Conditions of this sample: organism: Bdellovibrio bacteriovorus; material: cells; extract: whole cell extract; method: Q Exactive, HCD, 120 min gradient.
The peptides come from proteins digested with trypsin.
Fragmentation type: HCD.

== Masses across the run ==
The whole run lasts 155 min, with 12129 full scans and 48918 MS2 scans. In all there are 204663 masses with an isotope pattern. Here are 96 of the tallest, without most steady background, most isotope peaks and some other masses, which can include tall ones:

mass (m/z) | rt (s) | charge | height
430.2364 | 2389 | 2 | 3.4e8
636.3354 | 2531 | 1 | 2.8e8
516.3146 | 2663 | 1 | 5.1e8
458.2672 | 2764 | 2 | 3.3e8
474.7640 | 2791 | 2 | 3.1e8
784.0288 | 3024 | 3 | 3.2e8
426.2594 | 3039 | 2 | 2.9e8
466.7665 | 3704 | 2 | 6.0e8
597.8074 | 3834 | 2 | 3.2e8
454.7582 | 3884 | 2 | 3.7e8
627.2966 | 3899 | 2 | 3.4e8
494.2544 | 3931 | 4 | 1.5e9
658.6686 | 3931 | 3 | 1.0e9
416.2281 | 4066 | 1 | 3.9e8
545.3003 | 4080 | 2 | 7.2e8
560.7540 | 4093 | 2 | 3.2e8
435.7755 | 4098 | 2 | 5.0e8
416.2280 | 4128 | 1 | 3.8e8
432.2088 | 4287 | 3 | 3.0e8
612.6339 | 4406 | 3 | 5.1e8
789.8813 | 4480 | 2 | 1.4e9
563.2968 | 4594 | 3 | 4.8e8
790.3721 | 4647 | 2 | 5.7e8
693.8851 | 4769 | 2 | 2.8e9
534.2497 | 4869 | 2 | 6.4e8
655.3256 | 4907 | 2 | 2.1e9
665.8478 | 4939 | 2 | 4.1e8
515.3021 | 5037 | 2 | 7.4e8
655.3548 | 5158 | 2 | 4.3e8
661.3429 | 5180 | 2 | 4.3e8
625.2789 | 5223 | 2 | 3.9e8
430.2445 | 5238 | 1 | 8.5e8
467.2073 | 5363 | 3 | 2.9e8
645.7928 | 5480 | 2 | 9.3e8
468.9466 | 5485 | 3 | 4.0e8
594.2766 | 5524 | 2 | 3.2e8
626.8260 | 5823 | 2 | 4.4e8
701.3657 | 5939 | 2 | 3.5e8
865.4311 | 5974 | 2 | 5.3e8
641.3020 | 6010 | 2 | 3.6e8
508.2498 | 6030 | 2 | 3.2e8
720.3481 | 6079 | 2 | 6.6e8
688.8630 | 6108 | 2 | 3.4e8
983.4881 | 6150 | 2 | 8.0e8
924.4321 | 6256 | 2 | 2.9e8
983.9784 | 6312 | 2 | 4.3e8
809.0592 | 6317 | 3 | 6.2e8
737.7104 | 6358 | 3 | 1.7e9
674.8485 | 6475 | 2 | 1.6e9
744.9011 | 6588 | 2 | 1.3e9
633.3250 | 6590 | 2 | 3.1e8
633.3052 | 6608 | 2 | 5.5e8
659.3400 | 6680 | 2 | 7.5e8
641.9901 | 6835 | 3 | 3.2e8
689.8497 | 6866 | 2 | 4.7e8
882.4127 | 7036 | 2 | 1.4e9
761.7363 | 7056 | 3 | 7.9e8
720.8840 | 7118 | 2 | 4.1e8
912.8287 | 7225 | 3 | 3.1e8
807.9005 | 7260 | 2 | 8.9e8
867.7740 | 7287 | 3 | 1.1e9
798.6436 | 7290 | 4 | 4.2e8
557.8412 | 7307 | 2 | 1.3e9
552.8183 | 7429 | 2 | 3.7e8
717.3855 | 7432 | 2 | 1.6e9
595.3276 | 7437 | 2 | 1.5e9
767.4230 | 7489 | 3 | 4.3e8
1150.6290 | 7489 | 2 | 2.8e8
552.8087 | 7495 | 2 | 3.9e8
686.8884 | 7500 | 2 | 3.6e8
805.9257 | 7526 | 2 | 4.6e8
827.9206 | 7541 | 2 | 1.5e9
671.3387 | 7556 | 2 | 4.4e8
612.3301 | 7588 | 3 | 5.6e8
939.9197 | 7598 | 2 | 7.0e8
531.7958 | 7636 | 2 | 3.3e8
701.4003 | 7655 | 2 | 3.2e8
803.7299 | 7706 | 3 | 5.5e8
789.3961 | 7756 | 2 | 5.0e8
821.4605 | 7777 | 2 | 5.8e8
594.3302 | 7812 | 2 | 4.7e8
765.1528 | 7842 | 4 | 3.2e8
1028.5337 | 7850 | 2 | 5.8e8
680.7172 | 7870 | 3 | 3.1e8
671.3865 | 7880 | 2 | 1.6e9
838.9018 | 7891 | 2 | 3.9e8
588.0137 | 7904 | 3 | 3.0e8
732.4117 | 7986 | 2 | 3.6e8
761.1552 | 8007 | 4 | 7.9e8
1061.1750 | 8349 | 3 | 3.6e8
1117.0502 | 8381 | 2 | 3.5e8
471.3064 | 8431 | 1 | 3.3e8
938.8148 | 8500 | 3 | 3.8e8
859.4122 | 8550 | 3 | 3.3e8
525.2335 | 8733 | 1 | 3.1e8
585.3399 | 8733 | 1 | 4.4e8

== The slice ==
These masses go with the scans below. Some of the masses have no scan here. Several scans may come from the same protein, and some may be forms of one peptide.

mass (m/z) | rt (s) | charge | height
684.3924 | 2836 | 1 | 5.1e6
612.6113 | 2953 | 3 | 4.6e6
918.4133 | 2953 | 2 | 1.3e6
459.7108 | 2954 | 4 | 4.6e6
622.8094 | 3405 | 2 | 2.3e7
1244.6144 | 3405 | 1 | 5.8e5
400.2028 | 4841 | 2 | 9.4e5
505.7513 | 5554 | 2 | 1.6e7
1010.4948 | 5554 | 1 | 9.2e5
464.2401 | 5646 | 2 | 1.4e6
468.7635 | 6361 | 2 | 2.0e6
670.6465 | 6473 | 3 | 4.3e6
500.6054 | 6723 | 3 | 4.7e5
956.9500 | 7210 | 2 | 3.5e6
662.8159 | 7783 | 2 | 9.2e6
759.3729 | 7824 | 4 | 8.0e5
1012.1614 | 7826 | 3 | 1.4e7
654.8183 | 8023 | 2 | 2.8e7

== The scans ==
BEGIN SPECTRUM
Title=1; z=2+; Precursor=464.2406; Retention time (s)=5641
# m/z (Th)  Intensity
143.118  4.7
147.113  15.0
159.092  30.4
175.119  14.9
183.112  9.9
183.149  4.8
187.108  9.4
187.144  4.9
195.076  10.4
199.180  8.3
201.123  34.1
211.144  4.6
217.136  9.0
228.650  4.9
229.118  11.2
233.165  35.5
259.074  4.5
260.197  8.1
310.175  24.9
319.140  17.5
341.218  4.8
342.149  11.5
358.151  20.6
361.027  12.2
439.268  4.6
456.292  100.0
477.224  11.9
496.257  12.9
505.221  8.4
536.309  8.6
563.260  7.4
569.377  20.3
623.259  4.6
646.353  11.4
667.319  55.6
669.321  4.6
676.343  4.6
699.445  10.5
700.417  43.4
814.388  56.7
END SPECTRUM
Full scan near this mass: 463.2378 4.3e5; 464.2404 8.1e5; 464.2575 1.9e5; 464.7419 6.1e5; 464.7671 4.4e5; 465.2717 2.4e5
ID: IFGNWYK
Reliability: 0.99
From: Uncharacterized protein (Bd1104, Q6MNX3)
Annotated peaks: {"y6+": 814.39, "y5+": 667.32, "a2+": 233.17, "imm W": 159.09, "y2+": 310.18, "internal-GNW": 358.15, "internal-FGN": 319.14, "y1+": 147.11, "y3+": 496.26, "internal-FGNW": 505.22}

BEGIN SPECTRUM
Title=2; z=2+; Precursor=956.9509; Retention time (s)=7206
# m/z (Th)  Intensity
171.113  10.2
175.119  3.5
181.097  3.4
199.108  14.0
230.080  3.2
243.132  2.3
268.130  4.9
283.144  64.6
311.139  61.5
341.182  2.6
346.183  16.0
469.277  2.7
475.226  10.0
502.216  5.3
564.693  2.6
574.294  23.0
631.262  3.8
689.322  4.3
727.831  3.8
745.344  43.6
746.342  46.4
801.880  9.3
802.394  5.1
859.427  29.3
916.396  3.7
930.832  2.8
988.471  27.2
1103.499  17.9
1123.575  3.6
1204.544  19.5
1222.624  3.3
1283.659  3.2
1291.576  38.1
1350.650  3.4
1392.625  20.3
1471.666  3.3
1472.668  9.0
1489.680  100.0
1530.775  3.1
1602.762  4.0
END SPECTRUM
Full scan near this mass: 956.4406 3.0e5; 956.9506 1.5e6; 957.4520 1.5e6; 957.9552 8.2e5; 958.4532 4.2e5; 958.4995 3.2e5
ID: YFLPTSTDELGDVEGNR
Reliability: 0.99
From: Uncharacterized protein (Bd1104, Q6MNX3)
Annotated peaks: {"y14+": 1489.68, "a2+": 283.14, "b2+": 311.14, "y7+": 746.34, "y14++": 745.34, "y12+": 1291.58, "y8+": 859.43, "y9+": 988.47, "y5+": 574.29, "y13+": 1392.63, "y11+": 1204.54, "y10+": 1103.50, "y3+": 346.18, "internal-PT": 199.11, "internal-LG": 171.11, "y4+": 475.23, "y15++": 801.88, "internal-PTSTD": 502.22, "y6+": 689.32, "y15+": 1602.76, "internal-PTSTDE": 631.26, "y1+": 175.12, "internal-PT-H2O": 181.10, "y14-H2O+": 1471.67, "internal-EL": 243.13}

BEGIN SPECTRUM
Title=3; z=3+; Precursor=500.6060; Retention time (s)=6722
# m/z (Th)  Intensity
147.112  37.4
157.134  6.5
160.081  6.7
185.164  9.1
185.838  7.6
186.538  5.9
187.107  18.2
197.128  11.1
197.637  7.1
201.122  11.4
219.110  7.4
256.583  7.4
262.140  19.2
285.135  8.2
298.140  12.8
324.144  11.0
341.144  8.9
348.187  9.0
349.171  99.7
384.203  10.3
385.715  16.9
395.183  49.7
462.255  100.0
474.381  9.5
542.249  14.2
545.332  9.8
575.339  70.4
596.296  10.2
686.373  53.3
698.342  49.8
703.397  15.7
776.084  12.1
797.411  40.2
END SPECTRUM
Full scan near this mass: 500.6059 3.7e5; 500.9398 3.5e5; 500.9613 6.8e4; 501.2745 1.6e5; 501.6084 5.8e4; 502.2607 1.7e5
ID: AWHFVGVQILSDK
Reliability: 0.99
From: Mannose-1-phosphate guanyltransferase (Bd0153, Q6MRD5)
Annotated peaks: {"y4+": 462.26, "y3+": 349.17, "y5+": 575.34, "y6-NH3+": 686.37, "b6+": 698.34, "b3+": 395.18, "b7+": 797.41, "y1+": 147.11, "y2+": 262.14, "y6+": 703.40, "b4+": 542.25, "internal-LS": 201.12, "internal-WH": 324.14, "internal-HFV": 384.20, "internal-HF": 285.14}

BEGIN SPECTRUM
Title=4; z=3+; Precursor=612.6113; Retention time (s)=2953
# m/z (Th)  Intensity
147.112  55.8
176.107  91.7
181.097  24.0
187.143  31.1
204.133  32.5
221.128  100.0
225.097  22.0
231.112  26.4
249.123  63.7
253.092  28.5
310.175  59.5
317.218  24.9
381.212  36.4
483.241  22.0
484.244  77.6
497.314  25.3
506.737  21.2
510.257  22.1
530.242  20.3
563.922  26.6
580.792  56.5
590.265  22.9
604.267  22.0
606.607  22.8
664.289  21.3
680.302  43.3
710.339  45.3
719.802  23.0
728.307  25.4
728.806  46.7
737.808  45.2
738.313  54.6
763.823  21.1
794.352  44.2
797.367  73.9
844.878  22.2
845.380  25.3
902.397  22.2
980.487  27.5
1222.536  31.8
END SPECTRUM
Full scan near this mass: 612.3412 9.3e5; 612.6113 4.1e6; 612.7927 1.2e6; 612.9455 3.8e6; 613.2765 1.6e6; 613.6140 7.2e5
ID: FTIDHSSNHSAEEAYK
Reliability: 0.99
From: Polyhydroxyalkanoic acid system protein (Bd3312, Q6MI58)
Annotated peaks: {"a2+": 221.13, "y7+": 797.37, "b2+": 249.12, "y2+": 310.18, "y1+": 147.11, "y13++ M+1": 738.31, "y13-H2O++": 728.81, "y6+": 710.34, "y13++": 737.81, "y14++": 794.35, "y12++": 680.30, "y3+": 381.21, "y11+": 1222.54, "internal-DH": 253.09, "b2-H2O+": 231.11, "b13++": 728.31, "y15++ M+1": 845.38, "b13-NH3++": 719.80, "b11-H2O++": 590.27, "precursor-H2O+++": 606.61, "b8+": 902.40, "y15++": 844.88, "y4+": 510.26, "internal-HS": 225.10, "b14++": 763.82}

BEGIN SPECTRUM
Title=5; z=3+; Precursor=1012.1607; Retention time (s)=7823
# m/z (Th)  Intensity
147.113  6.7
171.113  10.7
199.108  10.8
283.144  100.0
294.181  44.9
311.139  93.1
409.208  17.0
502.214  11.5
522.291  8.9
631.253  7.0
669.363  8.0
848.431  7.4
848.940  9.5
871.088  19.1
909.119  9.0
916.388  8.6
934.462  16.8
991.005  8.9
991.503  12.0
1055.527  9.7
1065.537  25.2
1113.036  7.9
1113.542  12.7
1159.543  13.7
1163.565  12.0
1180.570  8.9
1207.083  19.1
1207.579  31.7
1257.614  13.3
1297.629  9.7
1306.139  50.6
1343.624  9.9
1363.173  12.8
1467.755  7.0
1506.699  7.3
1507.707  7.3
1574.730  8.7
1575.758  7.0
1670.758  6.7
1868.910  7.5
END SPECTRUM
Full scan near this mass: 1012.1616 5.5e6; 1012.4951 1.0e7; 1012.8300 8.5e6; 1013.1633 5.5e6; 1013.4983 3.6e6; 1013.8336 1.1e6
Relative to scan 2, this peptide measures about 1121.57 Da heavier. Recurring here: that scan's b2+. Moved by the same mass, divided by the ion's charge: that scan's y3+ to 1467.76 (y13+ here), y14++ to 1306.14 (y24++ here).
ID: YFLPTSTDELGDVEGNRTEAGLFIDFK
Reliability: 0.99
From: Uncharacterized protein (Bd1104, Q6MNX3)
Annotated peaks: {"a2+": 283.14, "b2+": 311.14, "y24++": 1306.14, "y2+": 294.18, "y22++ M+1": 1207.58, "y24+++": 871.09, "y22++": 1207.08, "y3+": 409.21, "y17++": 934.46, "y23++": 1257.61, "y20++ M+1": 1113.54, "y21++": 1163.57, "y18++ M+1": 991.50, "internal-PTSTD": 502.21, "internal-PT": 199.11, "internal-LG": 171.11, "y24-NH3++": 1297.63, "y19++": 1055.53, "y15++ M+1": 848.94, "y18++": 991.01, "y4+": 522.29, "y5+": 669.36, "y20++": 1113.04, "y15++": 848.43, "y13+": 1467.76, "internal-PTSTDE": 631.25, "y1+": 147.11}

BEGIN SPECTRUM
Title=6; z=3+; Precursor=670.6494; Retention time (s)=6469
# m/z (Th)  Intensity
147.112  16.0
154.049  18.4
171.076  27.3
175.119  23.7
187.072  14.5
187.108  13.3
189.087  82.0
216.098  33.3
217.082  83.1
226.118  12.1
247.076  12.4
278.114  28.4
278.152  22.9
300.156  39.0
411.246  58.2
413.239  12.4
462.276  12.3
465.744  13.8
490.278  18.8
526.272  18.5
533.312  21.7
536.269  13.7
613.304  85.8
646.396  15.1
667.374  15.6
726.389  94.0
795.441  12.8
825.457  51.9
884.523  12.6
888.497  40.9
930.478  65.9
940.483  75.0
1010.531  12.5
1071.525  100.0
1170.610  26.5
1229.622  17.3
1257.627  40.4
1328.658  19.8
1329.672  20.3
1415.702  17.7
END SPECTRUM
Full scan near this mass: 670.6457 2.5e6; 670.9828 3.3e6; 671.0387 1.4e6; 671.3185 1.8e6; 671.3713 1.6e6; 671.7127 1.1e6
ID: SEYNTSASVMDVLSDHVR
Reliability: 0.99
From: Transcription factor CBF/NF-Y/archaeal histone domain-containing protein (Bd3044, Q6MIV3)
Annotated peaks: {"y9+": 1071.53, "y6+": 726.39, "y5+": 613.30, "b2+": 217.08, "a2+": 189.09, "y8+": 940.48, "y3+": 411.25, "y7+": 825.46, "y11+": 1257.63, "internal-NT": 216.10, "internal-YN": 278.11, "y1+": 175.12, "y12+ M+1": 1329.67, "y12+": 1328.66, "y4+": 526.27, "y13+": 1415.70, "y9++": 536.27, "internal-SV": 187.11, "internal-MD": 247.08}

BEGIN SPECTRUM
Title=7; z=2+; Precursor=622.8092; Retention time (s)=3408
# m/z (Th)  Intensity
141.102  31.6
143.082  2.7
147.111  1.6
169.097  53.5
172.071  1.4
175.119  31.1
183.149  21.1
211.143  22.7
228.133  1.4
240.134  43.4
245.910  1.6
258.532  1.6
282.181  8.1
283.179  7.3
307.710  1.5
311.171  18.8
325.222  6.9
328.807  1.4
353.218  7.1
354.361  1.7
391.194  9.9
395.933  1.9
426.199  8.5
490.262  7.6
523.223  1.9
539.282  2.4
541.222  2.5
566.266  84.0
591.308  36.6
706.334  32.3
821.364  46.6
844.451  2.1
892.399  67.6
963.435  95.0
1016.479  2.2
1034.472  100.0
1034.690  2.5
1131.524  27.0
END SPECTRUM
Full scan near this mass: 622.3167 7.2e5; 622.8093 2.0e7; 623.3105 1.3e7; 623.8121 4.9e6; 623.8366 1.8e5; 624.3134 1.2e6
ID: IPAAADDTVTDR
Reliability: 0.99
From: Uncharacterized protein (Bd1104, Q6MNX3)
Annotated peaks: {"y10+": 1034.47, "y9+": 963.44, "y11++": 566.27, "y8+": 892.40, "internal-PA": 169.10, "y7+": 821.36, "internal-PAA": 240.13, "y5+": 591.31, "y6+": 706.33, "internal-PA-CO": 141.10, "y1+": 175.12, "y11+": 1131.52, "b2+": 211.14, "a2+": 183.15, "internal-PAAA": 311.17, "y3+": 391.19, "internal-PAAAD": 426.20, "b3+": 282.18, "y4+": 490.26, "b4+": 353.22, "a4+": 325.22, "internal-AA": 143.08, "internal-PAAADD": 541.22, "b6+": 539.28}

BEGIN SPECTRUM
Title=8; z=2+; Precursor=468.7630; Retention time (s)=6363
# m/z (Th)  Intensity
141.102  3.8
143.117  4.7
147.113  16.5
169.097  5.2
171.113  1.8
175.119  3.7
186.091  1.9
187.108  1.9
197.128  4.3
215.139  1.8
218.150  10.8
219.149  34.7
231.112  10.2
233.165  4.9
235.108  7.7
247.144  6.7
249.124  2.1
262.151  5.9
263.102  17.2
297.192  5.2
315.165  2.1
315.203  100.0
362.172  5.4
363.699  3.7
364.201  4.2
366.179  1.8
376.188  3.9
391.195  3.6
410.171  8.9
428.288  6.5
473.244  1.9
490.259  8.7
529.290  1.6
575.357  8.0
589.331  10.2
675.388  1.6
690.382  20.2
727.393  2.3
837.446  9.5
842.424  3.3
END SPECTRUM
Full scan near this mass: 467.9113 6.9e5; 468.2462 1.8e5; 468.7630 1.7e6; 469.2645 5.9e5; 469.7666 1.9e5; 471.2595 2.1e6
ID: VFDFIPAK
Reliability: 0.99
From: Mannose-1-phosphate guanyltransferase (Bd0153, Q6MRD5)
Annotated peaks: {"y3+": 315.20, "a2+": 219.15, "y6+": 690.38, "internal-FD": 263.10, "y1+": 147.11, "y2+": 218.15, "y7+": 837.45, "internal-FDF": 410.17, "y5+": 575.36, "internal-FD-CO": 235.11, "b2+": 247.14, "y4+": 428.29, "b3+": 362.17, "y3-H2O+": 297.19, "internal-PA": 169.10, "internal-DFI": 376.19, "internal-PA-CO": 141.10}

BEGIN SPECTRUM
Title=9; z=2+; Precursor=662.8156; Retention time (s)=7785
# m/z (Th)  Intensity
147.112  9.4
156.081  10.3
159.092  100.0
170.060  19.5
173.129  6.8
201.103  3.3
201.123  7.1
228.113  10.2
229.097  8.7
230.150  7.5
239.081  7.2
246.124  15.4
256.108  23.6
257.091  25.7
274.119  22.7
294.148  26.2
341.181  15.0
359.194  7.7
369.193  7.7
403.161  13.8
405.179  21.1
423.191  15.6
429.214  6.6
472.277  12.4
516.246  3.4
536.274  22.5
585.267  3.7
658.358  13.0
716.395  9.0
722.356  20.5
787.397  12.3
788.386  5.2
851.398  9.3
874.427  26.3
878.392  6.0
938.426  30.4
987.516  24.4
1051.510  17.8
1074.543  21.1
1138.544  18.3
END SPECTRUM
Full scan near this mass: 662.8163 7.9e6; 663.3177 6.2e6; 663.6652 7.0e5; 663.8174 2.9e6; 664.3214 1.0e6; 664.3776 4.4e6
ID: WSLSEWLEM(+15.99)K
Reliability: 0.99
From: Uncharacterized protein (Bd1104, Q6MNX3)
Annotated peaks: {"imm W": 159.09, "y7+": 938.43, "y7-CH4SO+": 874.43, "y2+": 294.15, "y8-CH4SO+": 987.52, "b2-H2O+": 256.11, "b2+": 274.12, "y4+": 536.27, "y9-CH4SO+": 1074.54, "y3-H2O+": 405.18, "y5+": 722.36, "y9+": 1138.54, "y8+": 1051.51, "y3+": 423.19, "a2+": 246.12, "internal-SEW": 403.16, "y5-CH4SO+": 658.36, "y4-CH4SO+": 472.28, "y6-CH4SO+": 787.40, "y1+": 147.11, "y6+": 851.40, "b3-H2O+": 369.19, "y3-CH4SO+": 359.19, "y2-CH4SO+": 230.15, "internal-SL": 201.12, "internal-SL-CO": 173.13, "internal-EWL": 429.21, "b5-H2O+": 585.27, "internal-LSEW": 516.25}

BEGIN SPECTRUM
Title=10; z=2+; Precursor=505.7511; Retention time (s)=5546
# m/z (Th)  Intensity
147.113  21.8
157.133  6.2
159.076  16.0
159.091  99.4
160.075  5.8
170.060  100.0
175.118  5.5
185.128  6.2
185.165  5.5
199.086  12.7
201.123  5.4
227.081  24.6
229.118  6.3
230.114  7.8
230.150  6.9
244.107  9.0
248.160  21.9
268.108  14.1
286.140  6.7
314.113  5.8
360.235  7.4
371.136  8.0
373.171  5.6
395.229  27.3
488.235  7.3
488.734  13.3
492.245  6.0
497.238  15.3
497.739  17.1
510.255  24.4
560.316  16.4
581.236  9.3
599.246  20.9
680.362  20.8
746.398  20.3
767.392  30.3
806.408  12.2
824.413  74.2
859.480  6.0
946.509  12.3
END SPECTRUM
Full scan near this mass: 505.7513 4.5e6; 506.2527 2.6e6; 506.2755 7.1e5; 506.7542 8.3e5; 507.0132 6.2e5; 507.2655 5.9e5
ID: WGSGIDFTK
Reliability: 0.99
From: Uncharacterized protein (Bd1104, Q6MNX3)
Annotated peaks: {"imm W": 159.09, "y8+": 824.41, "y7+": 767.39, "y3+": 395.23, "y4+": 510.26, "y2+": 248.16, "y1+": 147.11, "y6+": 680.36, "precursor-NH3++ M+1": 497.74, "precursor-NH3++": 497.24, "y8-H2O+": 806.41, "b2+": 244.11, "y2-H2O+": 230.15, "internal-GID": 286.14, "internal-ID": 229.12, "y4-H2O+": 492.25, "internal-SGID": 373.17, "internal-ID-CO": 201.12}

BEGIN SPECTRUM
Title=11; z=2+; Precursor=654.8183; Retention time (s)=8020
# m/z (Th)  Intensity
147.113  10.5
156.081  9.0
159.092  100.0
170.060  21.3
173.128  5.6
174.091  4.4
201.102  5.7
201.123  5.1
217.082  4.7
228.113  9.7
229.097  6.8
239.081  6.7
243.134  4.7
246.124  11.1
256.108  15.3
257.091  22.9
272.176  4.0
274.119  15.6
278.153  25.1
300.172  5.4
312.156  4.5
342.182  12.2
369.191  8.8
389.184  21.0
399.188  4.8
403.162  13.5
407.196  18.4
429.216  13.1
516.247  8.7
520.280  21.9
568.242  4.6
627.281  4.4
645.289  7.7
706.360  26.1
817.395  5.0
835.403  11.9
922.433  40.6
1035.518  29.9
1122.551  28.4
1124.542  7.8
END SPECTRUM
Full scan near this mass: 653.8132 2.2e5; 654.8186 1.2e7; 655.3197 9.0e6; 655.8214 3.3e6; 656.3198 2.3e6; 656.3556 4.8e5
Relative to scan 9, this peptide measures about 15.99 Da lighter. Shared peaks include scan 9's b2+ and y1+. Moved by the same mass: that scan's y2+ to 278.15, y3+ to 407.20, y4+ to 520.28, y5+ to 706.36, y6+ to 835.40.
ID: WSLSEWLEMK
Reliability: 0.99
From: Uncharacterized protein (Bd1104, Q6MNX3)
Annotated peaks: {"imm W": 159.09, "y7+": 922.43, "y8+": 1035.52, "y9+": 1122.55, "y5+": 706.36, "y2+": 278.15, "y4+": 520.28, "y3-H2O+": 389.18, "y3+": 407.20, "b2+": 274.12, "b2-H2O+": 256.11, "internal-SEW": 403.16, "internal-EWL": 429.22, "y6+": 835.40, "a2+": 246.12, "y1+": 147.11, "b3-H2O+": 369.19, "internal-LSEW": 516.25, "internal-SL-CO": 173.13, "internal-WL": 300.17, "internal-SL": 201.12, "y6-H2O+": 817.40, "internal-SE": 217.08, "internal-LE": 243.13, "internal-WL-CO": 272.18}

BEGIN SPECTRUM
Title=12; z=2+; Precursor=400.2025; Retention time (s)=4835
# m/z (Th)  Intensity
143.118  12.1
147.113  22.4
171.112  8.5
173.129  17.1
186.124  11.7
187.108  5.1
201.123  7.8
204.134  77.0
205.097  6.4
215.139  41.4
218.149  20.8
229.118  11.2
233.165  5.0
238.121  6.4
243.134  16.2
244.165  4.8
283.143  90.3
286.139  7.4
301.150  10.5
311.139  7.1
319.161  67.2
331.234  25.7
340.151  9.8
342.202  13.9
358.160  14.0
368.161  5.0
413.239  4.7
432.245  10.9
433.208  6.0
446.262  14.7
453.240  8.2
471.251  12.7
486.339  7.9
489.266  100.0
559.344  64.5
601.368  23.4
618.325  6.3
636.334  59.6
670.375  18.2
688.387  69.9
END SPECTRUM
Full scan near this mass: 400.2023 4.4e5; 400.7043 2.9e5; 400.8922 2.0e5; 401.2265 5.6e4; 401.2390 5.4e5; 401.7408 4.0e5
ID: YFGIDGK
Reliability: 0.99
From: Uncharacterized protein (Bd1104, Q6MNX3)
Annotated peaks: {"y5+": 489.27, "a2+": 283.14, "y2+": 204.13, "y3+": 319.16, "y6+": 636.33, "y1+": 147.11, "y5-H2O+": 471.25, "internal-GI-CO": 143.12, "y2-H2O+": 186.12, "internal-ID": 229.12, "y4+": 432.25, "y3-H2O+": 301.15, "internal-GI": 171.11, "internal-ID-CO": 201.12, "internal-GID": 286.14, "b2+": 311.14, "internal-FG": 205.10, "y6-H2O+": 618.33, "internal-FGID": 433.21, "y2-NH3+": 187.11, "b3+": 368.16}

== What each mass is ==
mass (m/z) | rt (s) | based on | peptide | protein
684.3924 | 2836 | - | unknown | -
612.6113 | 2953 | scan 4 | FTIDHSSNHSAEEAYK | Polyhydroxyalkanoic acid system protein (Q6MI58)
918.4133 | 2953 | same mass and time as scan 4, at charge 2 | FTIDHSSNHSAEEAYK | Polyhydroxyalkanoic acid system protein (Q6MI58)
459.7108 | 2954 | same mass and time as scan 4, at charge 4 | FTIDHSSNHSAEEAYK | Polyhydroxyalkanoic acid system protein (Q6MI58)
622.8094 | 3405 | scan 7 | IPAAADDTVTDR | Uncharacterized protein (Q6MNX3)
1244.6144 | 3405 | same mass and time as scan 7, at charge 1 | IPAAADDTVTDR | Uncharacterized protein (Q6MNX3)
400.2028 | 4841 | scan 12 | YFGIDGK | Uncharacterized protein (Q6MNX3)
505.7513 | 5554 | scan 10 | WGSGIDFTK | Uncharacterized protein (Q6MNX3)
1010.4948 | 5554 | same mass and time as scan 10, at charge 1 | WGSGIDFTK | Uncharacterized protein (Q6MNX3)
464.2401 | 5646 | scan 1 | IFGNWYK | Uncharacterized protein (Q6MNX3)
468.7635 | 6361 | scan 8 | VFDFIPAK | Mannose-1-phosphate guanyltransferase (Q6MRD5)
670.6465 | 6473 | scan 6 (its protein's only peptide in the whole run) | SEYNTSASVMDVLSDHVR | Transcription factor CBF/NF-Y/archaeal histone domain-containing protein (Q6MIV3) (rests on one peptide)
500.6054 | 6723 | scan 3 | AWHFVGVQILSDK | Mannose-1-phosphate guanyltransferase (Q6MRD5)
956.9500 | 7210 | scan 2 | YFLPTSTDELGDVEGNR | Uncharacterized protein (Q6MNX3)
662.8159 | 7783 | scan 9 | WSLSEWLEM(+15.99)K | Uncharacterized protein (Q6MNX3)
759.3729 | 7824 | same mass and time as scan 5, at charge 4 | YFLPTSTDELGDVEGNRTEAGLFIDFK | Uncharacterized protein (Q6MNX3)
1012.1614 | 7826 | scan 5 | YFLPTSTDELGDVEGNRTEAGLFIDFK | Uncharacterized protein (Q6MNX3)
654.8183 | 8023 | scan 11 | WSLSEWLEMK | Uncharacterized protein (Q6MNX3)

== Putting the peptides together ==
- Scans 1, 2, 5, 7, 9, 10, 11 and 12: 7 peptides of Uncharacterized protein (Bd1104, Q6MNX3). These scans cover residues 62-70, 80-89, 212-218, 221-247, 251-257 and 264-275 of its 286 residues.
- Scans 3 and 8: 2 peptides of Mannose-1-phosphate guanyltransferase (Bd0153, Q6MRD5). These scans cover residues 173-193 of its 329 residues.